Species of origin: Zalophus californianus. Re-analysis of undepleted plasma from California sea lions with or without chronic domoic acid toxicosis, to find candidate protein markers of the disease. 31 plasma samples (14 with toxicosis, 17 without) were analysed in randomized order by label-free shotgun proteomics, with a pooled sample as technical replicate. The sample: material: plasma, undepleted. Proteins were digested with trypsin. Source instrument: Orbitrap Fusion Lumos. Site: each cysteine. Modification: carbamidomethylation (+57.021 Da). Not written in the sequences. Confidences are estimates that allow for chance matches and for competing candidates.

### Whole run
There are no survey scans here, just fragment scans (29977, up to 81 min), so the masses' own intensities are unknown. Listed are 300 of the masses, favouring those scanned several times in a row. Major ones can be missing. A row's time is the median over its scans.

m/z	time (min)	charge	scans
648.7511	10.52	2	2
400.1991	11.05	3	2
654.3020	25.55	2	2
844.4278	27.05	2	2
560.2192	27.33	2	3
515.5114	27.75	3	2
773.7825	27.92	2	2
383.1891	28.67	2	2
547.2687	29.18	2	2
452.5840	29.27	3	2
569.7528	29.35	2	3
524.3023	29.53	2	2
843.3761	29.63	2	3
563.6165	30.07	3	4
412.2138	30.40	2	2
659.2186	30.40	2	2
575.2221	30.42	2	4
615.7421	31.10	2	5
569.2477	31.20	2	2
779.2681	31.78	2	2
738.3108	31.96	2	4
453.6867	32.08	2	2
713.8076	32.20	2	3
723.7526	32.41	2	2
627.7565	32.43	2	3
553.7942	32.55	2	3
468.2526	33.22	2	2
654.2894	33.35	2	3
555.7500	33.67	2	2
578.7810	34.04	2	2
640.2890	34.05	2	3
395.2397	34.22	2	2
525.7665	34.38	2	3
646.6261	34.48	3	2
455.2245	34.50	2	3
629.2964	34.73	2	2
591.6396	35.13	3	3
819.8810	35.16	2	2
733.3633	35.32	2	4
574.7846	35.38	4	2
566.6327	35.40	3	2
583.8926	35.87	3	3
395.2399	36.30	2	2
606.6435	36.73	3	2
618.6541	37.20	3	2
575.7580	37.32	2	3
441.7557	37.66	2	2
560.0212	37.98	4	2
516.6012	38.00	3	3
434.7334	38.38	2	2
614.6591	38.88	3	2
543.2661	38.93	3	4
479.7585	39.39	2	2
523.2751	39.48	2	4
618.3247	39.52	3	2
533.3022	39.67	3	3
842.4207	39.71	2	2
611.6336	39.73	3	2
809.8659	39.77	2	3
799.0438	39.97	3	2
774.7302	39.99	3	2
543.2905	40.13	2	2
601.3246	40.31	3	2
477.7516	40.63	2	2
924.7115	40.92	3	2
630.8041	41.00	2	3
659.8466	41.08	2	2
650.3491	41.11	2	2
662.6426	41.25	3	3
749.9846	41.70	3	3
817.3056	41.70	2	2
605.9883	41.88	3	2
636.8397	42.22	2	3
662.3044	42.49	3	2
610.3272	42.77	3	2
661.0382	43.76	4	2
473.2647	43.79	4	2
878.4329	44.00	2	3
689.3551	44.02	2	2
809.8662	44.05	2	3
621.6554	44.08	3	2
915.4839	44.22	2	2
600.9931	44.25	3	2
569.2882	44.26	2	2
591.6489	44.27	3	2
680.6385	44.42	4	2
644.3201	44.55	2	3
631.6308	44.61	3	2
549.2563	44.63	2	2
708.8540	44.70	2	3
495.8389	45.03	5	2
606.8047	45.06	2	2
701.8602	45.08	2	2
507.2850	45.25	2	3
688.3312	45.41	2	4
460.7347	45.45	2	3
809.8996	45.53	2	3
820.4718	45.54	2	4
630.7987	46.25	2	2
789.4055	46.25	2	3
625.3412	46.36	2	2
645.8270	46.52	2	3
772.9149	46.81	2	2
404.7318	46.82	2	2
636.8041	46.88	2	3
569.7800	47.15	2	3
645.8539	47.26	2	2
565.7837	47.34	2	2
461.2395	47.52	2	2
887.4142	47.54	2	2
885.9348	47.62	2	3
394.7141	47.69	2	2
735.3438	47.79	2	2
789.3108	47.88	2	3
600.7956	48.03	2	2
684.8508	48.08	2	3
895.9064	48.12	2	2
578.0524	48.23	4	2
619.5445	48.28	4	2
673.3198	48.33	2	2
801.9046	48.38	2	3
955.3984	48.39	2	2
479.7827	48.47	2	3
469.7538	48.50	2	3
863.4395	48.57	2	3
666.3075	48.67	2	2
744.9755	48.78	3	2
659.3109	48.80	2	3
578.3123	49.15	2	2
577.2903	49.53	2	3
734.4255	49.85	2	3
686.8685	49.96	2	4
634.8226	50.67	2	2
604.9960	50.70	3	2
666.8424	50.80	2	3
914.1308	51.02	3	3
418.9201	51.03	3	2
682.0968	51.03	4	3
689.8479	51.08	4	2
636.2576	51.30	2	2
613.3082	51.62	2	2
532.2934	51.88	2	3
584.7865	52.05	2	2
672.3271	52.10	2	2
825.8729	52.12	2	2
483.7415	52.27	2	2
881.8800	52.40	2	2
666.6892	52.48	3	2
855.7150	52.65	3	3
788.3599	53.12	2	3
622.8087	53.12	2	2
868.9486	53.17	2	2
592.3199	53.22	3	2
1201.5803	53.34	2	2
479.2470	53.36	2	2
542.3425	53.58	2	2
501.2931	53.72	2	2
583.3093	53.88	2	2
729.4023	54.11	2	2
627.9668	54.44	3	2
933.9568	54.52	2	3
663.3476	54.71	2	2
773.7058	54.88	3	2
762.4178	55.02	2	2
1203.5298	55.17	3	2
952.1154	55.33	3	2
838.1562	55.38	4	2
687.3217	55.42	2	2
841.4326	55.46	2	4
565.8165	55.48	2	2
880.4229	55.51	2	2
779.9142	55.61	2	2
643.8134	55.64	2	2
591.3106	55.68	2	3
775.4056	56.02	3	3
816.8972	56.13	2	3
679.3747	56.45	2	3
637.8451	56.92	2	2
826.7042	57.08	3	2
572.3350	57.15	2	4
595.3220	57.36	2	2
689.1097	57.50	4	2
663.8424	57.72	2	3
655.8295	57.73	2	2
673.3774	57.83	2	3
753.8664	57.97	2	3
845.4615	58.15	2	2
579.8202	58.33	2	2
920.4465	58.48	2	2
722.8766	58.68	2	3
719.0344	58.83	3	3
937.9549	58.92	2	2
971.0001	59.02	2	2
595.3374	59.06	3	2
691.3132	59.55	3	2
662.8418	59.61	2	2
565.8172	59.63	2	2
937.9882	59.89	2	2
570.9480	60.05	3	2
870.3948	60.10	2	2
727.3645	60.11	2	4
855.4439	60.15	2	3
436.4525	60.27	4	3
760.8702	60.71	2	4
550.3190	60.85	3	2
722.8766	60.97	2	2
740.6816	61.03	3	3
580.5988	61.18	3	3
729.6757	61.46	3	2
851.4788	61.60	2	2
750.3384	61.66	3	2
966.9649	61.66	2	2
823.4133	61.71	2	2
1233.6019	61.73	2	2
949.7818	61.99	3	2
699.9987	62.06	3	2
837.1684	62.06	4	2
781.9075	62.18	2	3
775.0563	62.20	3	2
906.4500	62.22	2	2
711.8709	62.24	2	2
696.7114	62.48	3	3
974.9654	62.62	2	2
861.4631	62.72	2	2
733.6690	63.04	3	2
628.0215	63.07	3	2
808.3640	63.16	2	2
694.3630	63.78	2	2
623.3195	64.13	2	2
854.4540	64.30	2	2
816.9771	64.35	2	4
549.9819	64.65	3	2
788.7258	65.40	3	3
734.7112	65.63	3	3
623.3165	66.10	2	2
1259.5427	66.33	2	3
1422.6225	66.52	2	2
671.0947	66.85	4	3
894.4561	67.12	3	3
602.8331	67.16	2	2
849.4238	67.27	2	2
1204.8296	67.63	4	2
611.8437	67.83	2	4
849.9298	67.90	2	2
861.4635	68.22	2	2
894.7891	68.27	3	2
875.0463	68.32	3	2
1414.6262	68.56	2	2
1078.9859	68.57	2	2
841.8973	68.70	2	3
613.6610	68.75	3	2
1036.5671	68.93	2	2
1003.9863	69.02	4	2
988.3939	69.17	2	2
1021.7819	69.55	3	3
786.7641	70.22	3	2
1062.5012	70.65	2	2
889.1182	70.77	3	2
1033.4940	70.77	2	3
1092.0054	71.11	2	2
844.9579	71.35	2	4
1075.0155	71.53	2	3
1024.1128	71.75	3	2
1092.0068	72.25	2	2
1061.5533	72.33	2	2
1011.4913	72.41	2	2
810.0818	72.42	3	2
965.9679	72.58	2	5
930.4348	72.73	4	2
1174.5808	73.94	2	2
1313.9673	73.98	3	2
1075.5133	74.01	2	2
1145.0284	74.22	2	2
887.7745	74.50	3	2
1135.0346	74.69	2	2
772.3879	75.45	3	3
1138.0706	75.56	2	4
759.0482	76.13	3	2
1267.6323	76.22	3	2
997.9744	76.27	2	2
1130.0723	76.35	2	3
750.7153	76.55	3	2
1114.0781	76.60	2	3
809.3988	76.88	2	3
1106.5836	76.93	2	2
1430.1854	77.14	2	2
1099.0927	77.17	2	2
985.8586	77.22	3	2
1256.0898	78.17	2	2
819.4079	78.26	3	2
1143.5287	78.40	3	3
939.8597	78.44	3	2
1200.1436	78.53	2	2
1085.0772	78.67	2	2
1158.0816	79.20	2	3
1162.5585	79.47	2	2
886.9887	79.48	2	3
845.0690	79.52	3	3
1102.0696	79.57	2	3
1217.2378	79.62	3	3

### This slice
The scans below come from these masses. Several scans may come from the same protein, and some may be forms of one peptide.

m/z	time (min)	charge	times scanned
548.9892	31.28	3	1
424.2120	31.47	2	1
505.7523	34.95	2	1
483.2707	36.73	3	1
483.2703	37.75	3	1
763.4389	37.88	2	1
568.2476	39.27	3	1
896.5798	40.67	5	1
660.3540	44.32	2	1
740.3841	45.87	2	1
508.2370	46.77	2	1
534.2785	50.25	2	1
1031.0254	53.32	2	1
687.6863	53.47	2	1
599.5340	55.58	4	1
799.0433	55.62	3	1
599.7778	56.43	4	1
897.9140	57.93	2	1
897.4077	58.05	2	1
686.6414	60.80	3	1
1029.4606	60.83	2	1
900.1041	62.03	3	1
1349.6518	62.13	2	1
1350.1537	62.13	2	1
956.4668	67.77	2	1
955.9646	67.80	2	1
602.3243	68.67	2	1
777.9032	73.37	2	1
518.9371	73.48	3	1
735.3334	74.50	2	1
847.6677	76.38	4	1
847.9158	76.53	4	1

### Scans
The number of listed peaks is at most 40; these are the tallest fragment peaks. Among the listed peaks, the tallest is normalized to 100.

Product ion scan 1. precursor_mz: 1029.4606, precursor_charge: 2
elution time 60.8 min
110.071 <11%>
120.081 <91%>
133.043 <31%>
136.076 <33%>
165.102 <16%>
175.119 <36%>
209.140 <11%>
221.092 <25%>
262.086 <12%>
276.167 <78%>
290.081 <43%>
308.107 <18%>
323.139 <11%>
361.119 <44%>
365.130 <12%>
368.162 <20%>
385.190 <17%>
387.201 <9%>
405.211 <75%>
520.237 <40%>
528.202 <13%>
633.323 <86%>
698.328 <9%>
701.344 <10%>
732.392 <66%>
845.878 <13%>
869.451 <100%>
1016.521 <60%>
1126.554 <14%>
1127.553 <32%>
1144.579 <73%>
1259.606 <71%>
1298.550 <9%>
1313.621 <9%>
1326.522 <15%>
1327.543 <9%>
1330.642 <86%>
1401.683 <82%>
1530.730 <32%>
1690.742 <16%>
Best match: YGFCEAADQFHVLDETR (prob. 0.90)
From: Complement component C8 gamma chain (C8G, A0A6J2EUE0)
Explained peaks: y7 at 869.451; F immonium at 120.081; y5 at 633.323; y11 at 1330.642; y12 at 1401.683; y2 at 276.167; y3 at 405.211; y9 at 1144.579; y10 at 1259.606; y6 at 732.392; y8 at 1016.521; int(CEA) at 361.119; int(CE) at 290.081; y4 at 520.237; y1 at 175.119; Y immonium at 136.076; y9-NH3 at 1127.553; y13 at 1530.730; C(cam) immonium at 133.043; b2 at 221.092; b3 at 368.162; int(FC) at 308.107; y14 at 1690.742; b11 at 1326.522; y14++ at 845.878; int(GFC) at 365.130; int(CE-CO) at 262.086; H immonium at 110.071; y12++ at 701.344; y3-H2O at 387.201; y11-NH3 at 1313.621

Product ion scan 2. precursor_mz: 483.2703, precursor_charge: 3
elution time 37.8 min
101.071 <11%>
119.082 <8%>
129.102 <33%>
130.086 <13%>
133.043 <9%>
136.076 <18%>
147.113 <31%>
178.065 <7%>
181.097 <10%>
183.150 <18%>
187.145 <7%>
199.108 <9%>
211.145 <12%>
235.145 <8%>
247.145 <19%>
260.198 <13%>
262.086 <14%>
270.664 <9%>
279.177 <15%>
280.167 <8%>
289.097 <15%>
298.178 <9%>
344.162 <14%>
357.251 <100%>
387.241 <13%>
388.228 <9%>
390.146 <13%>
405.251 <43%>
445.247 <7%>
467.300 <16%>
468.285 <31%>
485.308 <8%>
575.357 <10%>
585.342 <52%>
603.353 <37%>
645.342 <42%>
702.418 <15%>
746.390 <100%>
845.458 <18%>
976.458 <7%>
Best match: KIYPTVTCQPLK (prob. 0.99)
From: Thiol proteinase inhibitor (KNG1, A0A6J2CFX9)
Explained peaks: y6 at 746.390; y3 at 357.251; b5-H2O at 585.342; b3 at 405.251; y5 at 645.342; b5 at 603.353; y1-H2O at 129.102; y4-NH3 at 468.285; y1 at 147.113; Y immonium at 136.076; y7 at 845.458; int(PL-CO) at 183.150; y4-H2O at 467.300; b6 at 702.418; int(CQ) at 289.097; int(TC) at 262.086; y1-NH3 at 130.086; b3-H2O at 387.241; y2 at 260.198; int(TCQ) at 390.146; int(PL) at 211.145; Q immonium at 101.071; int(PT-H2O) at 181.097; a5 at 575.357; b3-NH3 at 388.228; C(cam) immonium at 133.043; int(PTV) at 298.178; int(PT) at 199.108; int(PTV-H2O) at 280.167; y4 at 485.308

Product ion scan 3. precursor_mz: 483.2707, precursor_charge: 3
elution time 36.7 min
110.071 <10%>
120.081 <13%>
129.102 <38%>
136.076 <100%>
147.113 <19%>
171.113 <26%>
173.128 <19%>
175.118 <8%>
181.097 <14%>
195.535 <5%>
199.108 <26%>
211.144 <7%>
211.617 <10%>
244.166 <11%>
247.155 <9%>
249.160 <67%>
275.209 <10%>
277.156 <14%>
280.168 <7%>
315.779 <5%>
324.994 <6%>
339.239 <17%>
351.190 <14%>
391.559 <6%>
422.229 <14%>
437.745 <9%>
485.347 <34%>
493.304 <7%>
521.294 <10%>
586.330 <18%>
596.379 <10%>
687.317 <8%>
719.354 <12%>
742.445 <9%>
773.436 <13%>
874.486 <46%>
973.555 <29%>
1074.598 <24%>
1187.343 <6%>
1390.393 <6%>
Best match: IYPTVTCQPLKK (prob. 0.99)
From: Thiol proteinase inhibitor (KNG1, A0A6J2CFX9)
Explained peaks: Y immonium at 136.076; a2 at 249.160; y7 at 874.486; y1-H2O at 129.102; y4 at 485.347; y8 at 973.555; int(PT-CO) at 171.113; int(PT) at 199.108; y9 at 1074.598; y1 at 147.113; y10++ at 586.330; int(PLK) at 339.239; b2 at 277.156; int(PT-H2O) at 181.097; y6 at 773.436; y5-NH3 at 596.379; y2 at 275.209; y7++ at 437.745; int(PTVTCQ) at 687.317; int(PL) at 211.144

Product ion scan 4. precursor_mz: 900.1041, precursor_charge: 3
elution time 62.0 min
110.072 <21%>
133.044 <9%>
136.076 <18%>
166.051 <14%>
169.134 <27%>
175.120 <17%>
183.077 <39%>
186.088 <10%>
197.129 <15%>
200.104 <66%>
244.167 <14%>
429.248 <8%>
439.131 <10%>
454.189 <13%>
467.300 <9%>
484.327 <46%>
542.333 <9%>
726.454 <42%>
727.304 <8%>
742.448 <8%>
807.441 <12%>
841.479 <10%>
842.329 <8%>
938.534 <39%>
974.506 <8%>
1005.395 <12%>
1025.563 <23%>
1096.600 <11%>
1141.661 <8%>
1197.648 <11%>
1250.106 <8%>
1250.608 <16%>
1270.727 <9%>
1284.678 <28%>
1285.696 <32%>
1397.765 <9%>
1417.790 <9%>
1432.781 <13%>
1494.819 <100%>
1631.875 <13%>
Best match: AQYDCLGCVHPISTASPDLEPVLR (prob. 0.99)
From: Thiol proteinase inhibitor (KNG1, A0A6J2CFX9)
Explained peaks: y14 at 1494.819; b2 at 200.104; y4 at 484.327; y6 at 726.454; b2-NH3 at 183.077; y8 at 938.534; y12 at 1284.678; int(PV-CO) at 169.134; y9 at 1025.563; H immonium at 110.072; Y immonium at 136.076; y1 at 175.120; y22++ isotope at 1250.608; int(PV) at 197.129; int(GCVH) at 454.189; y15 at 1631.875; y15-H2O++ at 807.441; y11 at 1197.648; y10 at 1096.600; int(YDC) at 439.131; y7 at 841.479; C(cam) immonium at 133.044; y13 at 1397.765; y4-NH3 at 467.300; y18++ at 974.506; y22++ at 1250.106

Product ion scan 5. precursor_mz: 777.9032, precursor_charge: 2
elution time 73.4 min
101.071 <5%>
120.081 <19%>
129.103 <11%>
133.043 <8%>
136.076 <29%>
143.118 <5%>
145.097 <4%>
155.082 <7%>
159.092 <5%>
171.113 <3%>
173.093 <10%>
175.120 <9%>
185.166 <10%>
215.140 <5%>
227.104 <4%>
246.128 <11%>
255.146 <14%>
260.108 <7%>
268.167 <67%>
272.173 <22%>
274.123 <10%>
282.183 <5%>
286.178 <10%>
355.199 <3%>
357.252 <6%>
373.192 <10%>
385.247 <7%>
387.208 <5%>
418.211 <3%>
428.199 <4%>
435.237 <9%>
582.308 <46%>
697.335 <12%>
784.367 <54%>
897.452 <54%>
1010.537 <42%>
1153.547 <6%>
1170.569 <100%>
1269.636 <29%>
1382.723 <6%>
Best match: ATLVCLISDFYPR (prob. 0.99)
Explained peaks: y9 at 1170.569; b3-H2O at 268.167; y6 at 784.367; y7 at 897.452; y4 at 582.308; y8 at 1010.537; y10 at 1269.636; Y immonium at 136.076; y2 at 272.173; F immonium at 120.081; y2-NH3 at 255.146; y5 at 697.335; int(CL-CO) at 246.128; b3 at 286.178; int(CL) at 274.123; int(LVC) at 373.192; b2 at 173.093; y3 at 435.237; y1 at 175.120; C(cam) immonium at 133.043; int(VC) at 260.108; b2-H2O at 155.082; b4 at 385.247; a4 at 357.252; y9-NH3 at 1153.547; y11 at 1382.723; int(CLI) at 387.208; int(TL) at 215.140; a2 at 145.097; y3-NH3 at 418.211

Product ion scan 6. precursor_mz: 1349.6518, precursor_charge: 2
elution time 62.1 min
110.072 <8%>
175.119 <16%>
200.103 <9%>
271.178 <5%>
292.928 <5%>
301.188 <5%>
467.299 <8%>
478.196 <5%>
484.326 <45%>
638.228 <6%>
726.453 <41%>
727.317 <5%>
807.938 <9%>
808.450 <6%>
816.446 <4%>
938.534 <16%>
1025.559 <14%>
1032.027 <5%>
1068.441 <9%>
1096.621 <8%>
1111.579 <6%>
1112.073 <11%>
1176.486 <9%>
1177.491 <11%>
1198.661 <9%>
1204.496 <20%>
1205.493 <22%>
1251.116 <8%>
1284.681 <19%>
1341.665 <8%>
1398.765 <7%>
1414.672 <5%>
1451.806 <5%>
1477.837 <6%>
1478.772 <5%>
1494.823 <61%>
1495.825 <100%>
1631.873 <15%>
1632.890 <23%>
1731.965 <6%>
Same neutral mass as scan 4, in a different charge state and at about the same time. Recurring here: scan 4's y4, y6, y8, y9, y10, y12, y14 and y15.
Best match: AQYDCLGCVHPISTASPDLEPVLR (prob. 0.99)
From: Thiol proteinase inhibitor (KNG1, A0A6J2CFX9)
Explained peaks: y14 isotope at 1495.825; y14 at 1494.823; y4 at 484.326; y6 at 726.453; y15 isotope at 1632.890; b10 isotope at 1205.493; b10 at 1204.496; y12 at 1284.681; y8 at 938.534; y1 at 175.119; y15 at 1631.873; y9 at 1025.559; b2 at 200.103; y15-NH3++ at 807.938; H immonium at 110.072; y4-NH3 at 467.299; y10 at 1096.621; b5 at 638.228; b4 at 478.196; y2-NH3 at 271.178; y15++ at 816.446

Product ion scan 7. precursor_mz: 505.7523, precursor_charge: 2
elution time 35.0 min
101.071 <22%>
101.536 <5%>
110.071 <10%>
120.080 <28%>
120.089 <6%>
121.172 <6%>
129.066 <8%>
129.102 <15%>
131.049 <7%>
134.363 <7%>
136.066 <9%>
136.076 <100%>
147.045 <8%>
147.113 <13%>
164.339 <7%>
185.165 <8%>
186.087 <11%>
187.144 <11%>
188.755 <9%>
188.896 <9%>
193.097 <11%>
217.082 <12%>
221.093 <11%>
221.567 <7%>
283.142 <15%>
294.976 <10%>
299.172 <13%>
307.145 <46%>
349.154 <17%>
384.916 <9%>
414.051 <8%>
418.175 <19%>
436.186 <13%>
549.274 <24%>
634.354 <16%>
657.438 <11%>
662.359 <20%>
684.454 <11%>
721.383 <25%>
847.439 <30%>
Best match: YGQILECK (prob. 0.99)
From: Thiol proteinase inhibitor (KNG1, A0A6J2CFX9)
Explained peaks: Y immonium at 136.076; y2 at 307.145; y7 at 847.439; y4 at 549.274; Q immonium at 101.071; y5 at 662.359; y3-H2O at 418.175; b3 at 349.154; y1-H2O at 129.102; y3 at 436.186; y1 at 147.113; int(GQI) at 299.172; a2 at 193.097; b2 at 221.093; int(GQ) at 186.087

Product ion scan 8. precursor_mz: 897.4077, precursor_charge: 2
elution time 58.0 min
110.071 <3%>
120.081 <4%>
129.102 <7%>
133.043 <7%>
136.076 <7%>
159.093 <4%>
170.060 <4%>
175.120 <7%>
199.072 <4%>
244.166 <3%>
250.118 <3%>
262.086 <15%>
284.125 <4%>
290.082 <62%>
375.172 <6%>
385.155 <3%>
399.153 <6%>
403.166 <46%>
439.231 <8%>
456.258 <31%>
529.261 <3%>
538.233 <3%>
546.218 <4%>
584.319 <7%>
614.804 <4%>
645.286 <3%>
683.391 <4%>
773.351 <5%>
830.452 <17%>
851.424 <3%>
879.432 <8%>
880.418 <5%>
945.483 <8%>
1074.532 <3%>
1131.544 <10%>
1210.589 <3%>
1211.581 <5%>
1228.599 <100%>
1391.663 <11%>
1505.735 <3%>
Best match: CELYPGEDFVQPPSR (prob. 0.99)
From: Thiol proteinase inhibitor (KNG1, A0A6J2CFX9)
Explained peaks: y11 at 1228.599; b2 at 290.082; b3 at 403.166; y4 at 456.258; y7 at 830.452; a2 at 262.086; y12 at 1391.663; y10 at 1131.544; y8 at 945.483; y4-NH3 at 439.231; a1 at 133.043; Y immonium at 136.076; y1 at 175.120; y5 at 584.319; int(PGED) at 399.153; a3 at 375.172; y11-NH3 at 1211.581; int(PGEDF) at 546.218; int(PGE) at 284.125; y11++ at 614.804; y6 at 683.391; F immonium at 120.081; b3-H2O at 385.155; y9 at 1074.532; int(PGEDFV) at 645.286; y11-H2O at 1210.589

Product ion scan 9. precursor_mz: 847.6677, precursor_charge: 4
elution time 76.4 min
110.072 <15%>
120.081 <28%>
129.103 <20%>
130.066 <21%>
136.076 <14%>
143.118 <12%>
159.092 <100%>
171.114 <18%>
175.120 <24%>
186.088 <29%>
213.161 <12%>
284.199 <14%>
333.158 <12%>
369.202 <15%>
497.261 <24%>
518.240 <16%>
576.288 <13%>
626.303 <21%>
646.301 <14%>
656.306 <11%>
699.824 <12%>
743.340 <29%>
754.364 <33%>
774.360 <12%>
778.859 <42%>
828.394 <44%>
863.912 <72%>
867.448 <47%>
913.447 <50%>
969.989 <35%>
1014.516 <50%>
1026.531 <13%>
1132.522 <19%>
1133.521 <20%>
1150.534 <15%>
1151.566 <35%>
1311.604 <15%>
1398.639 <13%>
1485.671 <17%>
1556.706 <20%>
Best match: ANFNAQQFAGTWLLVAVASSCHFLQEQGHR (prob. 0.99)
From: Complement component C8 gamma chain (C8G, A0A6J2EUE0)
Explained peaks: W immonium at 159.092; y15++ at 863.912; y16++ at 913.447; y8 at 1014.516; y7 at 867.448; y14++ at 828.394; y13++ at 778.859; y17++ at 969.989; y6 at 754.364; y12++ at 743.340; b2 at 186.088; F immonium at 120.081; y1 at 175.120; y4 at 497.261; y5 at 626.303; b11-H2O isotope at 1133.521; y13 at 1556.706; b11-H2O at 1132.522; int(VA) at 171.114; y12 at 1485.671; b5 at 518.240; y3 at 369.202; H immonium at 110.072; y10 at 1311.604; b11 at 1150.534; b6 at 646.301; int(LVA) at 284.199; y9++ at 576.288; y11 at 1398.639; y18++ at 1026.531; b3 at 333.158; y11++ at 699.824; int(VA-CO) at 143.118; int(LV) at 213.161; b7 at 774.360; y10++ at 656.306

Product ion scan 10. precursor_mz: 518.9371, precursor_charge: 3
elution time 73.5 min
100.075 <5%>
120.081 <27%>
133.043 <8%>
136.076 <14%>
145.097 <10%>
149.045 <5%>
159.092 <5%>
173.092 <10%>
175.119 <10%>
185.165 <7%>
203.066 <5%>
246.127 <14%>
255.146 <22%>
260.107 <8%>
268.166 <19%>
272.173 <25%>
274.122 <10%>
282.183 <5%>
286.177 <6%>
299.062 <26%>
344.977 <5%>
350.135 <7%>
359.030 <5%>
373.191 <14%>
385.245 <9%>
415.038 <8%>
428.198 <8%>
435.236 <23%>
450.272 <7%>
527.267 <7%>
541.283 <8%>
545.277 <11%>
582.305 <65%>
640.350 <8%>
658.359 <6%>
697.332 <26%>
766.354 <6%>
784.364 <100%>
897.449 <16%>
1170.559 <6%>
Same neutral mass as scan 5, in a different charge state and at about the same time. The peaks in common include that scan's y1, y2, y3, y4, y5, y6, y7 and y9.
Best match: ATLVCLISDFYPR (prob. 0.99)
Explained peaks: y6 at 784.364; y4 at 582.305; F immonium at 120.081; y5 at 697.332; y2 at 272.173; y3 at 435.236; y2-NH3 at 255.146; b3-H2O at 268.166; y7 at 897.449; Y immonium at 136.076; int(CL-CO) at 246.127; int(LVC) at 373.191; b5 at 545.277; y1 at 175.119; a2 at 145.097; b2 at 173.092; int(CL) at 274.122; b4 at 385.245; int(VC) at 260.107; b6-H2O at 640.350; C(cam) immonium at 133.043; b5-H2O at 527.267; int(SDF) at 350.135; b6 at 658.359; b3 at 286.177; y9 at 1170.559; y6-H2O at 766.354; int(SD) at 203.066

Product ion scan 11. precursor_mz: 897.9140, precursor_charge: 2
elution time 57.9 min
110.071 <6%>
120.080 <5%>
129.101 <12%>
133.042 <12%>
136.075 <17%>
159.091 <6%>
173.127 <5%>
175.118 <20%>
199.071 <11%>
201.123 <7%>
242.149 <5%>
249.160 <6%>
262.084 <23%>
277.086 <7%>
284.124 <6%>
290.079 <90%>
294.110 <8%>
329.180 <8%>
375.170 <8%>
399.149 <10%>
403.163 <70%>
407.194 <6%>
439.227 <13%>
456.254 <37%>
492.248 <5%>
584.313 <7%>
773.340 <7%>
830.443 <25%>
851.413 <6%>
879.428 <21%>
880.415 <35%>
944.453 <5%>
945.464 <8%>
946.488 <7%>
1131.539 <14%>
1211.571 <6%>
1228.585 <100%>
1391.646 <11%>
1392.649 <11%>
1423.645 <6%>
Best match: CELYPGEDFVQPPSR picked at isotope +1 (prob. 0.99)
From: Thiol proteinase inhibitor (KNG1, A0A6J2CFX9)
Explained peaks: y11 at 1228.585; b2 at 290.079; b3 at 403.163; y4 at 456.254; y7 at 830.443; a2 at 262.084; y1 at 175.118; Y immonium at 136.075; y10 at 1131.539; y4-NH3 at 439.227; a1 at 133.042; y12 at 1391.646; y12 isotope at 1392.649; int(PGED) at 399.149; y8 at 945.464; a3 at 375.170; y5 at 584.313; int(PGE) at 284.124; y11-NH3 at 1211.571; F immonium at 120.080

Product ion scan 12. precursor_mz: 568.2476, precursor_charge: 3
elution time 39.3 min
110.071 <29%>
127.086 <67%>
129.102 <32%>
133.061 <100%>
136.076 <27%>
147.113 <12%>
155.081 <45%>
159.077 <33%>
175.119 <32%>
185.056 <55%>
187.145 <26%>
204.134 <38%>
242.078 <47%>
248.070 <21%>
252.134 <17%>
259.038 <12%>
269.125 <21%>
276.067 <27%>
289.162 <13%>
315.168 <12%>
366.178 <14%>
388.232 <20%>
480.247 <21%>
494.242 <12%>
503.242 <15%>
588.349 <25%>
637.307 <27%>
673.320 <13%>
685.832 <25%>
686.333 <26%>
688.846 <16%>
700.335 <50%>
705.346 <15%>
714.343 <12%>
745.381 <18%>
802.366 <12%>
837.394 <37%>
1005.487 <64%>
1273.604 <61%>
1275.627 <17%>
Best match: DCGPPGNPAHGYFEGK (prob. 0.99)
From: C4b-binding protein beta chain (C4BPB, A0A6J2EDC5)
Explained peaks: int(GP-CO) at 127.086; y9 at 1005.487; y12 at 1273.604; y6 at 700.335; int(GP) at 155.081; y2 at 204.134; y7 at 837.394; y1-H2O at 129.102; H immonium at 110.071; y12++ at 637.307; Y immonium at 136.076; b2 at 276.067; y13++ isotope at 686.333; y13++ at 685.832; int(PGN) at 269.125; y4 at 480.247; a2 at 248.070; int(GPP) at 252.134; y9++ at 503.242; int(PPGN) at 366.178; y3-H2O at 315.168; y9-H2O++ at 494.242; y14++ at 714.343; y1 at 147.113

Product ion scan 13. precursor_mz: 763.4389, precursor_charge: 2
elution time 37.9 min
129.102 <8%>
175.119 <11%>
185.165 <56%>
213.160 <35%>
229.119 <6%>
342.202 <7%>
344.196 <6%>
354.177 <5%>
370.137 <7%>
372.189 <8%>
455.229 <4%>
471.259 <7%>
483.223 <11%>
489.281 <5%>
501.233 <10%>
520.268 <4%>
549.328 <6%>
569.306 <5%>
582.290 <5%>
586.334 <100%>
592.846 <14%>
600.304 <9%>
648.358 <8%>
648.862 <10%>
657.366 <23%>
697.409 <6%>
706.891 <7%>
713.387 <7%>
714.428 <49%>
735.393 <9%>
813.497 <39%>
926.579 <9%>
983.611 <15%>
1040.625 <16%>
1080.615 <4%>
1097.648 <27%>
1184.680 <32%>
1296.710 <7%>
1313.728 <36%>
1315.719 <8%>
Best match: unknown

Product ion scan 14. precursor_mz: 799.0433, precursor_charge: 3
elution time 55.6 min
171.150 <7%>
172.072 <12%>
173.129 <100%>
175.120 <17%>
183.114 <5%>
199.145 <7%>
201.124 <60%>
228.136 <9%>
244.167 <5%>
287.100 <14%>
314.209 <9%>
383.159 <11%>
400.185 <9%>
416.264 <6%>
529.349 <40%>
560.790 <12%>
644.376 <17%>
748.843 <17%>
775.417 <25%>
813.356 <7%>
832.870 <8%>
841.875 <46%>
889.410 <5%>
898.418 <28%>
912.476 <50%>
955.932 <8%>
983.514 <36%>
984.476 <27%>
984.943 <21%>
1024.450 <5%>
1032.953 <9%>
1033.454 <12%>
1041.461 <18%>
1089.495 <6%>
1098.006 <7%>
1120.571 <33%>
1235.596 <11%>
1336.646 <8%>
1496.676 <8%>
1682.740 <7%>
Best match: SLLNGDIGECTDHAHMDLQLR (prob. 0.99)
From: Thiol proteinase inhibitor (KNG1, A0A6J2CFX9)
Explained peaks: a2 at 173.129; b2 at 201.124; y7 at 912.476; y14++ at 841.875; y4 at 529.349; y8 at 983.514; y9 at 1120.571; y15++ at 898.418; y6 at 775.417; y18++ at 1041.461; y1 at 175.120; y12++ at 748.843; y5 at 644.376; int(NGD) at 287.100; y9++ at 560.790; int(NG) at 172.072; y18-NH3++ isotope at 1033.454; y10 at 1235.596; int(LNGD) at 400.185; int(LN) at 228.136; b3 at 314.209; y18-NH3++ at 1032.953; y11 at 1336.646; y14-H2O++ at 832.870; y16++ at 955.932; y12 at 1496.676; y19++ at 1098.006; y14 at 1682.740; y3 at 416.264; y19-NH3++ at 1089.495; b2-H2O at 183.114; y15-H2O++ at 889.410

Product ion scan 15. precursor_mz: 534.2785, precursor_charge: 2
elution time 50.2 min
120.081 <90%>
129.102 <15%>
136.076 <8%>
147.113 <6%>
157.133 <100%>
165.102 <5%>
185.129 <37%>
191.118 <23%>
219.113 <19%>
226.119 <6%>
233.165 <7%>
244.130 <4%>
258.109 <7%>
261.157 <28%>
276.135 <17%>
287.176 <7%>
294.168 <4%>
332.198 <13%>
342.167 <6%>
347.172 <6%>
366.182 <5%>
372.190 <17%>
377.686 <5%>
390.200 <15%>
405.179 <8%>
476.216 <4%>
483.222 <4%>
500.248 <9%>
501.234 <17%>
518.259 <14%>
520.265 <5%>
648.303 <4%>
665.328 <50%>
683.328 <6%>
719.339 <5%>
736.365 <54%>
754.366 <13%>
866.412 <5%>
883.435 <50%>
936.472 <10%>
Best match: ALFAFQENK (prob. 0.99)
From: C4b-binding protein beta chain (C4BPB, A0A6J2EDC5)
Explained peaks: a2 at 157.133; F immonium at 120.081; y6 at 736.365; y7 at 883.435; y5 at 665.328; b2 at 185.129; y2 at 261.157; int(FA-CO) at 191.118; int(FA) at 219.113; y4-NH3 at 501.234; int(FQ) at 276.135; y3-H2O at 372.190; y3 at 390.200; y1-H2O at 129.102; y4 at 518.259; b3 at 332.198; y4-H2O at 500.248; int(FQE) at 405.179; int(QE) at 258.109; int(AFQ) at 347.172; y1 at 147.113; y7-NH3 at 866.412; int(FAF) at 366.182; y6-NH3 at 719.339; int(AFQE) at 476.216; y2-NH3 at 244.130; y5-NH3 at 648.303

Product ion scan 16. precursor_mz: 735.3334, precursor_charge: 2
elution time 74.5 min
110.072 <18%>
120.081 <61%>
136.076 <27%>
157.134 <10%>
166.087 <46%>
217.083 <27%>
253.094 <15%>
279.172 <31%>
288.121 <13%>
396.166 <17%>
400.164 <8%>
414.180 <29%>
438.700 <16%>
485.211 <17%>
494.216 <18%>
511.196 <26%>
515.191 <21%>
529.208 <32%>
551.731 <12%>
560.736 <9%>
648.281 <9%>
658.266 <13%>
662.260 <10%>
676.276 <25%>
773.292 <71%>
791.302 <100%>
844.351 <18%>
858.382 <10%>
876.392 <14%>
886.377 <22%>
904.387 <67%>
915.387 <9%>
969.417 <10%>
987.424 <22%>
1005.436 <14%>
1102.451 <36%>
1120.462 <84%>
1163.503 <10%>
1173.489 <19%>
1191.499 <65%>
Best match: EFHDFDLTDALF (prob. 0.99)
From: Thiol proteinase inhibitor (KNG1, A0A6J2CFX9)
Explained peaks: b6 at 791.302; b9 at 1120.462; b6-H2O at 773.292; b7 at 904.387; b10 at 1191.499; F immonium at 120.081; y1 at 166.087; b9-H2O at 1102.451; b4 at 529.208; y2 at 279.172; b3 at 414.180; int(TD) at 217.083; b4-H2O at 511.196; b5 at 676.276; b7-H2O at 886.377; b8-H2O at 987.424; int(HDFD) at 515.191; b10-H2O at 1173.489; H immonium at 110.072; b8-H2O++ at 494.216; b3-H2O at 396.166; int(HD) at 253.094; a7 at 876.392; b8 at 1005.436; int(TDA) at 288.121; b5-H2O at 658.266; b9-H2O++ at 551.731; a10 at 1163.503; a5 at 648.281; b9++ at 560.736; int(FHD) at 400.164

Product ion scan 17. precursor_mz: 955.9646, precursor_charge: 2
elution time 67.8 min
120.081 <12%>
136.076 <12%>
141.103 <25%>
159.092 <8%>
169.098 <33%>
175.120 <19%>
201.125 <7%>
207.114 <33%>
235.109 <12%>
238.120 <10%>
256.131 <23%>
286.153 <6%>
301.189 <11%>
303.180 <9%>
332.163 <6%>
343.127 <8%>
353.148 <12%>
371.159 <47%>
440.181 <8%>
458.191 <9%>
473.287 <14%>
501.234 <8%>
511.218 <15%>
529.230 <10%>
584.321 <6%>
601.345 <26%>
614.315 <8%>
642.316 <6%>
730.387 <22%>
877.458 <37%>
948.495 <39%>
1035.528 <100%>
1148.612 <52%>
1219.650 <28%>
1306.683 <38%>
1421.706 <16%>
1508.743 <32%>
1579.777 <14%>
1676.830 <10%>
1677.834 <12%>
Best match: SFPASDSALSAFEQGIQR (prob. 0.99)
From: Complement component C8 gamma chain (C8G, A0A6J2EUE0)
Explained peaks: y9 at 1035.528; y10 at 1148.612; int(PASD) at 371.159; y8 at 948.495; y12 at 1306.683; y7 at 877.458; int(PA) at 169.098; a2 at 207.114; y14 at 1508.743; y11 at 1219.650; y5 at 601.345; int(PA-CO) at 141.103; int(PAS) at 256.131; y6 at 730.387; y1 at 175.120; y13 at 1421.706; y15 at 1579.777; y4 at 473.287; F immonium at 120.081; b2 at 235.109; y16 isotope at 1677.834; int(PASDSA) at 529.230; int(PAS-H2O) at 238.120; y16 at 1676.830; y2 at 303.180; int(PASDS) at 458.191; int(LS) at 201.125; y2-NH3 at 286.153; y5-NH3 at 584.321; b3 at 332.163

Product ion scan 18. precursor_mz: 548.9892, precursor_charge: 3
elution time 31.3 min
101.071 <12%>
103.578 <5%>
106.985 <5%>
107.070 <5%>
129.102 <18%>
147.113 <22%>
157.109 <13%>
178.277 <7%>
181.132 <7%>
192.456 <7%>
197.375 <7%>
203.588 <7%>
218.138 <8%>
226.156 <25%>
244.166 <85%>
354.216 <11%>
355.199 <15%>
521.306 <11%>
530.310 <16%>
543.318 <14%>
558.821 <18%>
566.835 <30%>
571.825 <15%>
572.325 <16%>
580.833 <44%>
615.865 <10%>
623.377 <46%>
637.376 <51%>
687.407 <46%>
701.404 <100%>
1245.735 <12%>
Best match: RPPRPASPISTIQPK (prob. 0.90)
From: Complement component C8 gamma chain (C8G, A0A6J2EUE0)
Explained peaks: b13++ at 701.404; y2 at 244.166; b12++ at 637.376; y13-H2O++ at 687.407; b11++ at 580.833; y2-H2O at 226.156; y1 at 147.113; y1-H2O at 129.102; b10++ at 530.310; b11-NH3++ at 572.325; b11-H2O++ at 571.825; y3-NH3 at 355.199; p-NH3+++ at 543.318; Q immonium at 101.071; y10++ at 521.306; y3-H2O at 354.216

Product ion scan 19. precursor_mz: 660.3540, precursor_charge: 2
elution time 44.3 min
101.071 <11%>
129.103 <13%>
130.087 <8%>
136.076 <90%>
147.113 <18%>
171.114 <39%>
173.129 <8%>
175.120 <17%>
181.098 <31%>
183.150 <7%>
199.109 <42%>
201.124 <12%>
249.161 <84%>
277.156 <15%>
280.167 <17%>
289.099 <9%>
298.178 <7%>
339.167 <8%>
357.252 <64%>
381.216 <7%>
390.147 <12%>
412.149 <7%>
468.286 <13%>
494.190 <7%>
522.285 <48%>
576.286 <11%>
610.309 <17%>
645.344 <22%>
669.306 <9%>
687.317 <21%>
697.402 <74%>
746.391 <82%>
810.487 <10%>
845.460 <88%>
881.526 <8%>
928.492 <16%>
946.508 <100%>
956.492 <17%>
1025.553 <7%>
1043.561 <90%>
Against scan 2, this peptide measures about 128.10 Da lighter. Recurring here: scan 2's y1, y3, y5, y6 and y7. Moved by the same mass: scan 2's b3 to 277.156 (b2 here).
Best match: IYPTVTCQPLK (prob. 0.99)
From: Thiol proteinase inhibitor (KNG1, A0A6J2CFX9)
Explained peaks: y8 at 946.508; y9 at 1043.561; Y immonium at 136.076; y7 at 845.460; a2 at 249.161; y6 at 746.391; y3 at 357.252; y9++ at 522.285; int(PT) at 199.109; int(PT-CO) at 171.114; int(PT-H2O) at 181.098; y5 at 645.344; int(PTVTCQ) at 687.317; y1 at 147.113; int(PTV-H2O) at 280.167; y8-H2O at 928.492; b2 at 277.156; y1-H2O at 129.103; y4-NH3 at 468.286; int(TV) at 201.124; int(TCQ) at 390.147; Q immonium at 101.071; int(CQ) at 289.099; int(TV-CO) at 173.129; y1-NH3 at 130.087; int(PTV) at 298.178; y9-H2O at 1025.553

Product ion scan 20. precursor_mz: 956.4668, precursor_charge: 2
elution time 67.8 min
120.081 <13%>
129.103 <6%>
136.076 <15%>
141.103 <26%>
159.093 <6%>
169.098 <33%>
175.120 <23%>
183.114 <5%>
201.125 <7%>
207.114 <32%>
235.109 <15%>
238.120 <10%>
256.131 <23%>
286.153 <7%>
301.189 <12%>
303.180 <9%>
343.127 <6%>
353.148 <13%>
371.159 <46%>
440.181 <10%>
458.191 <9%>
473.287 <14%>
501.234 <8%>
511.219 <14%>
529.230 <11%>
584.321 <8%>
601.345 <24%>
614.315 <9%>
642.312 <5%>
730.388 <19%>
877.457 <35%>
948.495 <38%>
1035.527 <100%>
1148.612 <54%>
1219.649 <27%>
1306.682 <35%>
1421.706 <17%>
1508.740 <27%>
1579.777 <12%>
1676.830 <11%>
Best match: SFPASDSALSAFEQGIQR picked at isotope +1 (prob. 0.99)
From: Complement component C8 gamma chain (C8G, A0A6J2EUE0)
Explained peaks: y9 at 1035.527; y10 at 1148.612; int(PASD) at 371.159; y8 at 948.495; y7 at 877.457; y12 at 1306.682; int(PA) at 169.098; a2 at 207.114; y14 at 1508.740; y11 at 1219.649; int(PA-CO) at 141.103; y5 at 601.345; y1 at 175.120; int(PAS) at 256.131; y6 at 730.388; y13 at 1421.706; b2 at 235.109; y4 at 473.287; F immonium at 120.081; y15 at 1579.777; int(PASDSA) at 529.230; y16 at 1676.830; int(PAS-H2O) at 238.120; int(PASDS) at 458.191; y2 at 303.180; y5-NH3 at 584.321; y2-NH3 at 286.153; int(LS) at 201.125; int(LS-H2O) at 183.114

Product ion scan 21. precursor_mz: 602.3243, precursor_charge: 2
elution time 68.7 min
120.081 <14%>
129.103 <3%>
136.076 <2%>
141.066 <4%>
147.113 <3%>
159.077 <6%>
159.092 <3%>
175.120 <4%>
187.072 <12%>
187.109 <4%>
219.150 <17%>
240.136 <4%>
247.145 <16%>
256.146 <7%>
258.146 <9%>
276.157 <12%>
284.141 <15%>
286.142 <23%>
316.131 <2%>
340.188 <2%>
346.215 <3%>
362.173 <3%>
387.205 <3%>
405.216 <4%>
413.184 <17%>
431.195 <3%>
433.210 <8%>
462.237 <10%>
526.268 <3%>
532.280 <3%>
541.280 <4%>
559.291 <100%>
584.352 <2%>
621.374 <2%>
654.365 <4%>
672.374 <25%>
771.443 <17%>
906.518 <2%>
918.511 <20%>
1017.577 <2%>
Best match: ADVFVIPWEK (prob. 0.99)
From: Thiol proteinase inhibitor (KNG1, A0A6J2CFX9)
Explained peaks: y4 at 559.291; y5 at 672.374; b3 at 286.142; y7 at 918.511; y6 at 771.443; int(PWE) at 413.184; int(VF-CO) at 219.150; int(VF) at 247.145; int(PW) at 284.141; F immonium at 120.081; b2 at 187.072; y2 at 276.157; y3 at 462.237; a3 at 258.146; b4 at 433.210; int(PW-CO) at 256.146; a2 at 159.077; y5-H2O at 654.365; a4 at 405.216; y4-H2O at 541.280; int(VFV) at 346.215; int(IPWE) at 526.268; y1 at 147.113; b5 at 532.280; int(DVF) at 362.173; y1-H2O at 129.103; W immonium at 159.092; y8 at 1017.577; int(WE) at 316.131

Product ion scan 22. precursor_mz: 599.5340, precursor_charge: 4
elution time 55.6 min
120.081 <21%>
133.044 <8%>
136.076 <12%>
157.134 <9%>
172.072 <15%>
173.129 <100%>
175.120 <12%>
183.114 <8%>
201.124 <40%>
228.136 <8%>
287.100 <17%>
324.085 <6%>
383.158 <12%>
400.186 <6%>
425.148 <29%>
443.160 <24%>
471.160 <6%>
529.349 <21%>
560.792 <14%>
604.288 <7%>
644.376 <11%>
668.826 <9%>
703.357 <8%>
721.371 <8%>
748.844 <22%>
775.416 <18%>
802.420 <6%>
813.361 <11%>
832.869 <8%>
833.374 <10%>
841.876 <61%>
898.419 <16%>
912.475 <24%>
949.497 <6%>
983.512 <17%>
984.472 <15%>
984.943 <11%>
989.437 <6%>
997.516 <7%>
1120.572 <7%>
Same neutral mass as scan 14, at another charge and at about the same time. Recurring here: scan 14's y6, y7, y8, y9, y9++, y12++, y14++ and y15++.
Best match: SLLNGDIGECTDHAHMDLQLR (prob. 0.99)
From: Thiol proteinase inhibitor (KNG1, A0A6J2CFX9)
Explained peaks: a2 at 173.129; y14++ at 841.876; b2 at 201.124; y7 at 912.475; y12++ at 748.844; y4 at 529.349; y6 at 775.416; y8 at 983.512; int(NGD) at 287.100; y15++ at 898.419; int(NG) at 172.072; y9++ at 560.792; y1 at 175.120; y5 at 644.376; y13++ at 813.361; y14-H2O++ isotope at 833.374; y11++ at 668.826; int(LN) at 228.136; b2-H2O at 183.114; y14-H2O++ at 832.869; C(cam) immonium at 133.044; y9 at 1120.572; int(LNGD) at 400.186

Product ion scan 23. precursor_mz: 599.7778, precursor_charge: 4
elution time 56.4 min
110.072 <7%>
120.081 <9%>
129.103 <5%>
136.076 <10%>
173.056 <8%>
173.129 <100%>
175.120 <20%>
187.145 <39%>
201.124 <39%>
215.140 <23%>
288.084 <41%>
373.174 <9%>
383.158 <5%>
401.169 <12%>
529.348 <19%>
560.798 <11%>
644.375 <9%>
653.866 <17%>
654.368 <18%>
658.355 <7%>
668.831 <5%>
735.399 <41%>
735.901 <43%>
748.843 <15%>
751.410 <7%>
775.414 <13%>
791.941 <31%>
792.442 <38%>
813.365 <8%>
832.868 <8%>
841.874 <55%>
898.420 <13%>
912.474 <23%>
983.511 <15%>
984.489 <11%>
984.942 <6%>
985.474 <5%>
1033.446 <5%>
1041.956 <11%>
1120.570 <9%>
Against scan 14, this peptide measures about 0.97 Da heavier. Shared peaks include that scan's y5, y6, y7, y8, y9, y12++, y14++ and y15++. Moved by the same mass, divided by the ion's charge: scan 14's y18++ to 1041.956.
Best match: SLLN[Deamidated]GDIGECTDHAHMDLQLR (prob. 0.90)
From: Thiol proteinase inhibitor (KNG1, A0A6J2CFX9)
Explained peaks: a2 at 173.129; y14++ at 841.874; int(N[Deamidated]GD) at 288.084; b2 at 201.124; y7 at 912.474; y1 at 175.120; y4 at 529.348; y8 at 983.511; y12++ at 748.843; y6 at 775.414; y15++ at 898.420; int(LN[Deamidated]GD) at 401.169; y18++ at 1041.956; y9 at 1120.570; y5 at 644.375; y13++ at 813.365; y14-H2O++ at 832.868; int(N[Deamidated]G) at 173.056; H immonium at 110.072; y11++ at 668.831; y18-NH3++ at 1033.446

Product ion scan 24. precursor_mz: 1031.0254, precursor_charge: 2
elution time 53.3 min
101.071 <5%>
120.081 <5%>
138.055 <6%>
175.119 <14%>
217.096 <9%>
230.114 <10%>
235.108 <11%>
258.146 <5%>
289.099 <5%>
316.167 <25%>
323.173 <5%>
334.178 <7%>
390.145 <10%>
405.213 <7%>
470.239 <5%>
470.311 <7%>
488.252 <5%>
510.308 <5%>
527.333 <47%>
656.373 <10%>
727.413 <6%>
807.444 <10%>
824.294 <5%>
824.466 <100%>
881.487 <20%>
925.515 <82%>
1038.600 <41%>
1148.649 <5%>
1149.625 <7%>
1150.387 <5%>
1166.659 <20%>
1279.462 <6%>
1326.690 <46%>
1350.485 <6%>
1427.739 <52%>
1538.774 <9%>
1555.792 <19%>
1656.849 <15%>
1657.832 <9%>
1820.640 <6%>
Best match: FSVATQTCQITPAEGPVVR (prob. 0.99)
From: Thiol proteinase inhibitor (KNG1, A0A6J2CFX9)
Explained peaks: y8 at 824.466; y9 at 925.515; y13 at 1427.739; y5 at 527.333; y12 at 1326.690; y10 at 1038.600; b3-H2O at 316.167; y11 at 1166.659; y14 at 1555.792; y15 at 1656.849; y1 at 175.119; b2 at 235.108; int(QTC) at 390.145; y6 at 656.373; int(TQ) at 230.114; y8-NH3 at 807.444; y14-NH3 at 1538.774; b2-H2O at 217.096; b4 at 405.213; y4 at 470.311; b3 at 334.178; y11-NH3 at 1149.625; y7 at 727.413; F immonium at 120.081; int(CQ) at 289.099; b5-H2O at 488.252; y5-NH3 at 510.308; y11-H2O at 1148.649; Q immonium at 101.071; int(SVA) at 258.146

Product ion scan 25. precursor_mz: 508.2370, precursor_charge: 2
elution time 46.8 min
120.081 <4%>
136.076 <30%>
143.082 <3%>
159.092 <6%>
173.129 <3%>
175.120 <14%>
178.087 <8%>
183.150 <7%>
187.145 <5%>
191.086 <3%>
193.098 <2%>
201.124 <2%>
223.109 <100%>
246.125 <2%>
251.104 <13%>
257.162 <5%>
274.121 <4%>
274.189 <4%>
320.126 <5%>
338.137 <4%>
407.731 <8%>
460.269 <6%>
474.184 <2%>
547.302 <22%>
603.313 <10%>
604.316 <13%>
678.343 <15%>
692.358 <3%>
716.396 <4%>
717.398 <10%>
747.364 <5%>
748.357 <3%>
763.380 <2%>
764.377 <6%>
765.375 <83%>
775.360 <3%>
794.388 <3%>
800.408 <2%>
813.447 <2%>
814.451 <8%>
Best match: SYAM[Oxidation]SWVR (prob. 0.99)
Explained peaks: a2 at 223.109; y6 at 765.375; Y immonium at 136.076; y4 at 547.302; y1 at 175.120; b2 at 251.104; y3 at 460.269; W immonium at 159.092; y2-NH3 at 257.162; y6-H2O at 747.364; y2 at 274.189; int(SW) at 274.121; int(SW-CO) at 246.125

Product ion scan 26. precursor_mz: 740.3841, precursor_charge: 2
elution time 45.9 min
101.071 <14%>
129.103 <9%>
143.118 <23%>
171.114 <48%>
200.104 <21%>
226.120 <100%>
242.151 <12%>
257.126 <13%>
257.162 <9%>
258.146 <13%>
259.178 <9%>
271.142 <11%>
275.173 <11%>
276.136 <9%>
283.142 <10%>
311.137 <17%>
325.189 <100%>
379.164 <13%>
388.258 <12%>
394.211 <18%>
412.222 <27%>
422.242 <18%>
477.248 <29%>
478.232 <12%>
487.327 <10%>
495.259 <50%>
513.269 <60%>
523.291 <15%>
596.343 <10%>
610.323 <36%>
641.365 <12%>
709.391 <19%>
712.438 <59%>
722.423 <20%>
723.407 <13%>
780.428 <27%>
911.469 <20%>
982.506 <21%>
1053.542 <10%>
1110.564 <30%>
Best match: VAAQGAAMAVSTFQK (prob. 0.99)
From: Complement component C8 gamma chain (C8G, A0A6J2EUE0)
Explained peaks: b2 at 171.114; y5 at 610.323; y11 at 1110.564; y7 at 780.428; a2 at 143.118; int(GAA) at 200.104; y9 at 982.506; y8 at 911.469; y6 at 709.391; y3 at 422.242; y4 at 523.291; Q immonium at 101.071; y2-NH3 at 258.146; int(AQG) at 257.126; b3 at 242.151; int(AAQ) at 271.142; y2 at 275.173; y10 at 1053.542; y2-H2O at 257.162; y1-H2O at 129.103

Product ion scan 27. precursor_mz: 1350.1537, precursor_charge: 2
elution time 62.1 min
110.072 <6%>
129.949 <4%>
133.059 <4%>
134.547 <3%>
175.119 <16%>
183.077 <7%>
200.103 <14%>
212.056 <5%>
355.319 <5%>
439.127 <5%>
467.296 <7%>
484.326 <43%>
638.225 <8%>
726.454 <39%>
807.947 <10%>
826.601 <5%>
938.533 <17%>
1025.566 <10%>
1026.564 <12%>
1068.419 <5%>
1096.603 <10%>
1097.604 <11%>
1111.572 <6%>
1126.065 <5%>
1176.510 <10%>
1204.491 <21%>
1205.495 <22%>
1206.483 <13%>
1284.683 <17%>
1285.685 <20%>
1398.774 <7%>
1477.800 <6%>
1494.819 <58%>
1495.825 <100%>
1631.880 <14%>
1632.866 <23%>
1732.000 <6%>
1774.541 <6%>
Best match: AQYDCLGCVHPISTASPDLEPVLR picked at isotope +1 (prob. 0.90)
From: Thiol proteinase inhibitor (KNG1, A0A6J2CFX9)
Explained peaks: y14 isotope at 1495.825; y14 at 1494.819; y4 at 484.326; y6 at 726.454; b10 isotope at 1205.495; b10 at 1204.491; y12 isotope at 1285.685; y12 at 1284.683; y8 at 938.533; y1 at 175.119; y15 at 1631.880; b2 at 200.103; y9 isotope at 1026.564; y10 isotope at 1097.604; y9 at 1025.566; y10 at 1096.603; b5 at 638.225; b2-NH3 at 183.077; y4-NH3 at 467.296; H immonium at 110.072; y14-NH3 at 1477.800; int(YDC) at 439.127

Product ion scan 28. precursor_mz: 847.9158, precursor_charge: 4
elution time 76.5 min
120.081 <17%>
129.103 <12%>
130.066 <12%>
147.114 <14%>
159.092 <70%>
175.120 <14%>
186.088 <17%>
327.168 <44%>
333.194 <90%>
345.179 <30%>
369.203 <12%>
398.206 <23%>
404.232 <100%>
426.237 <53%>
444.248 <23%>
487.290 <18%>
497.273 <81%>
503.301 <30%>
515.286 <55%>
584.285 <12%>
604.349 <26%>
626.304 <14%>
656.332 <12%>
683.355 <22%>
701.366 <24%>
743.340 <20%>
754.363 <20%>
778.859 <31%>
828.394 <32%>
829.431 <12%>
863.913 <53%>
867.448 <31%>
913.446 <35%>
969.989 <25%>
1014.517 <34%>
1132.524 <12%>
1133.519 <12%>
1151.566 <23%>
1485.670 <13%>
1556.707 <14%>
Best match: ANFNAQQFAGTWLLVAVASSCHFLQEQGHR picked at isotope +1 (prob. 0.85)
From: Complement component C8 gamma chain (C8G, A0A6J2EUE0)
Explained peaks: W immonium at 159.092; y15++ at 863.913; y16++ at 913.446; y8 at 1014.517; y14++ at 828.394; y13++ at 778.859; y7 at 867.448; int(VASS) at 345.179; y17++ at 969.989; y9 at 1151.566; y12++ at 743.340; y6 at 754.363; b2 at 186.088; F immonium at 120.081; y1 at 175.120; y5 at 626.304; y13 at 1556.707; y12 at 1485.670; y3 at 369.203; b11-H2O isotope at 1133.519; b11-H2O at 1132.524

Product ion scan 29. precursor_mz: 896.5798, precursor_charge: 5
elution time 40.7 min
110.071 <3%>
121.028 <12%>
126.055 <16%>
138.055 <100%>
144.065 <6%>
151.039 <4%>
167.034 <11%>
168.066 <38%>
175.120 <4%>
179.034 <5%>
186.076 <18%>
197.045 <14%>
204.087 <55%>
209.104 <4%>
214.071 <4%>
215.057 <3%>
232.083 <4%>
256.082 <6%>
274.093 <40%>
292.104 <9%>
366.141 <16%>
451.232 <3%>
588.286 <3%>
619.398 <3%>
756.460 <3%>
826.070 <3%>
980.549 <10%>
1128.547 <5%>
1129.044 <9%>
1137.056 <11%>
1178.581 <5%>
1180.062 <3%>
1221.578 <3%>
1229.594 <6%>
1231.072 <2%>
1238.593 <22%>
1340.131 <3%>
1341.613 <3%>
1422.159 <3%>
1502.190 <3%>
Best match: HAIEHFNN[Glycan:HexNAc4Hex5NeuAc2]NTDHSHLFALR picked at isotope +1 (prob. 0.90)
From: Thiol proteinase inhibitor (KNG1, A0A6J2CFX9)
Explained peaks: ox HexNAc fragment at 138.055; ox HexNAc at 204.087; ox NeuAc-H2O at 274.093; ox HexNAc-2H2O at 168.066; Y1++ at 1238.593; ox HexNAc-H2O at 186.076; ox HexHexNAc at 366.141; Y0++ at 1137.056; y8 at 980.549; ox NeuAc at 292.104; ox HexNAc fragment at 144.065; b2 at 209.104; y1 at 175.120; y6 at 756.460; Y4++ at 1502.190; Y1+++ at 826.070; b4 at 451.232; Y2++ at 1340.131; y5 at 619.398; b5 at 588.286; H immonium at 110.071

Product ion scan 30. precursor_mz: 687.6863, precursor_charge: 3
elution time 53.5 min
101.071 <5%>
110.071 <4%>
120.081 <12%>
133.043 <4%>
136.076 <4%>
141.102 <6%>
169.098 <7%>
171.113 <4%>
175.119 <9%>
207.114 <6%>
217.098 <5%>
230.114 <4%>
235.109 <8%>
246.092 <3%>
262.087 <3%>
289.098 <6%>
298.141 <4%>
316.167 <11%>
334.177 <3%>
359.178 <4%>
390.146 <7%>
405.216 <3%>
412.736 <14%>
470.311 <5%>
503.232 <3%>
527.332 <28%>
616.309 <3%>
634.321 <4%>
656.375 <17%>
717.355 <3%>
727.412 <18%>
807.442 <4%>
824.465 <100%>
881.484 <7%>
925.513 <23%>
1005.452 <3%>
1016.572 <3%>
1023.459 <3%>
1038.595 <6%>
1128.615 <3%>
The same neutral mass as scan 24, at another charge and at about the same time. Recurring here: that scan's y1, y4, y5, y6, y7, y8, y9 and y10.
Best match: FSVATQTCQITPAEGPVVR (prob. 0.99)
From: Thiol proteinase inhibitor (KNG1, A0A6J2CFX9)
Explained peaks: y8 at 824.465; y5 at 527.332; y9 at 925.513; y7 at 727.412; y6 at 656.375; y8++ at 412.736; F immonium at 120.081; b3-H2O at 316.167; y1 at 175.119; b2 at 235.109; int(PA) at 169.098; int(QTC) at 390.146; int(CQ) at 289.098; a2 at 207.114; int(PA-CO) at 141.102; y10 at 1038.595; b2-H2O at 217.098; Q immonium at 101.071; y4 at 470.311; int(VA) at 171.113; y8-NH3 at 807.442; C(cam) immonium at 133.043; b6 at 634.321; int(TQ) at 230.114; int(PAE) at 298.141; int(TCQI) at 503.232; b4 at 405.216; b6-H2O at 616.309; int(TC) at 262.087; b7-H2O at 717.355; b3 at 334.177; b9 at 1023.459; b9-H2O at 1005.452

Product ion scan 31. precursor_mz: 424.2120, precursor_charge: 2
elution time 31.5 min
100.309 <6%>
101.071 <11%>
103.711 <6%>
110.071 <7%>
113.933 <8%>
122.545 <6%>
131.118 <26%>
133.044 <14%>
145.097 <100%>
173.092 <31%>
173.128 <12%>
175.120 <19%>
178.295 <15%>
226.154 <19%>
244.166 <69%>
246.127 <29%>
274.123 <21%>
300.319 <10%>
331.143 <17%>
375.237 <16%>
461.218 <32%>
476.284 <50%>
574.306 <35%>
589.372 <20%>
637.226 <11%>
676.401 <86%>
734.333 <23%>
Best match: ICLGCPK (prob. 0.95)
From: Thiol proteinase inhibitor (KNG1, A0A6J2CFX9)
Explained peaks: y2 at 244.166; y5 at 574.306; y4 at 461.218; a2 at 246.127; y6 at 734.333; b2 at 274.123; y2-H2O at 226.154; int(CLG) at 331.143; C(cam) immonium at 133.044

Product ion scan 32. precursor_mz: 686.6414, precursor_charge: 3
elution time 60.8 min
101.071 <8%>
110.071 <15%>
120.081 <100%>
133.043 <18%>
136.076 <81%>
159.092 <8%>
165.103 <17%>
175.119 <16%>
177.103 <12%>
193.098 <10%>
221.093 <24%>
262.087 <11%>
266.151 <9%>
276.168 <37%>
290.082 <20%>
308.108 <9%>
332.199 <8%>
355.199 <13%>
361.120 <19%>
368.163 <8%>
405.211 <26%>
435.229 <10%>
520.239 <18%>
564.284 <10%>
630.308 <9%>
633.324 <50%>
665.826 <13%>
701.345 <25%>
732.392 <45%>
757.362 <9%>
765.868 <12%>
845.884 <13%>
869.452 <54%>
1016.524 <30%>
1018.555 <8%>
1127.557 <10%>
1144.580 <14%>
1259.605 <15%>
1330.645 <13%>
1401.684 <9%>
The same neutral mass as scan 1, in a different charge state and at about the same time. Shared peaks include that scan's y7, y8, y9, y10, y11, y12, y12++ and y14++.
Best match: YGFCEAADQFHVLDETR (prob. 0.99)
From: Complement component C8 gamma chain (C8G, A0A6J2EUE0)
Explained peaks: F immonium at 120.081; Y immonium at 136.076; y7 at 869.452; y5 at 633.324; y6 at 732.392; y2 at 276.168; y8 at 1016.524; y3 at 405.211; y12++ at 701.345; b2 at 221.093; int(CE) at 290.082; int(CEA) at 361.120; C(cam) immonium at 133.043; y4 at 520.239; y1 at 175.119; H immonium at 110.071; y10 at 1259.605; y9 at 1144.580; y11++ at 665.826; y11 at 1330.645; y14++ at 845.884; y13++ at 765.868; int(CE-CO) at 262.087; y7++ at 435.229; a2 at 193.098; y9-NH3 at 1127.557; y9-NH3++ at 564.284; y10++ at 630.308; y12 at 1401.684; int(FC) at 308.108; b3 at 368.163; Q immonium at 101.071

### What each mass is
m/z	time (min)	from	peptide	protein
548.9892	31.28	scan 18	RPPRPASPISTIQPK	C8G
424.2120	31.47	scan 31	ICLGCPK	KNG1
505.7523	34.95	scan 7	YGQILECK	KNG1
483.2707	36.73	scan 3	IYPTVTCQPLKK	KNG1
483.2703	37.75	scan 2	KIYPTVTCQPLK	KNG1
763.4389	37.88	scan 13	unknown	-
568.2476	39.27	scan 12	DCGPPGNPAHGYFEGK	C4BPB
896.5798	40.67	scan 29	HAIEHFNN[Glycan:HexNAc4Hex5NeuAc2]NTDHSHLFALR picked at isotope +1	KNG1
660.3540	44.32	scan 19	IYPTVTCQPLK	KNG1
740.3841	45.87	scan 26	VAAQGAAMAVSTFQK	C8G
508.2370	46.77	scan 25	SYAM[Oxidation]SWVR	-
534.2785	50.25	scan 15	ALFAFQENK	C4BPB
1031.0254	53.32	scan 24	FSVATQTCQITPAEGPVVR	KNG1
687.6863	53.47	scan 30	FSVATQTCQITPAEGPVVR	KNG1
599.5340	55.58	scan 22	SLLNGDIGECTDHAHMDLQLR	KNG1
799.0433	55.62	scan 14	SLLNGDIGECTDHAHMDLQLR	KNG1
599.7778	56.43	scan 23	SLLN[Deamidated]GDIGECTDHAHMDLQLR	KNG1
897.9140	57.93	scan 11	CELYPGEDFVQPPSR picked at isotope +1	KNG1
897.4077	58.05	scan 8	CELYPGEDFVQPPSR	KNG1
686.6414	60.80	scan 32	YGFCEAADQFHVLDETR	C8G
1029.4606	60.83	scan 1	YGFCEAADQFHVLDETR	C8G
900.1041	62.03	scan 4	AQYDCLGCVHPISTASPDLEPVLR	KNG1
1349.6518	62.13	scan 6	AQYDCLGCVHPISTASPDLEPVLR	KNG1
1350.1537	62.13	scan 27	AQYDCLGCVHPISTASPDLEPVLR picked at isotope +1	KNG1
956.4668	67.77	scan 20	SFPASDSALSAFEQGIQR picked at isotope +1	C8G
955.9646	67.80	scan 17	SFPASDSALSAFEQGIQR	C8G
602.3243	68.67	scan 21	ADVFVIPWEK	KNG1
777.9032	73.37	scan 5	ATLVCLISDFYPR	-
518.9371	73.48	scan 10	ATLVCLISDFYPR	-
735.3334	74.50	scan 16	EFHDFDLTDALF	KNG1
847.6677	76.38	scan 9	ANFNAQQFAGTWLLVAVASSCHFLQEQGHR	C8G
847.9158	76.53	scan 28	ANFNAQQFAGTWLLVAVASSCHFLQEQGHR picked at isotope +1	C8G

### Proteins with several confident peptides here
- Scans 1, 9, 17, 18, 20, 26, 28 and 32: 5 peptides of Complement component C8 gamma chain (C8G, A0A6J2EUE0). These scans cover residues 25-69, 77-91, 154-171 and 185-201 of its 201 residues.
- Scans 2, 3, 4, 6, 7, 8, 11, 14, 16, 19, 21, 22, 23, 24, 27, 29, 30 and 31: 12 peptides of Thiol proteinase inhibitor (KNG1, A0A6J2CFX9). These scans cover residues 118-179, 219-239, 247-268, 344-374 and 611-622 of its 622 residues.
- Scans 12 and 15: 2 peptides of C4b-binding protein beta chain (C4BPB, A0A6J2EDC5). These scans cover residues 137-152 and 208-216 of its 256 residues.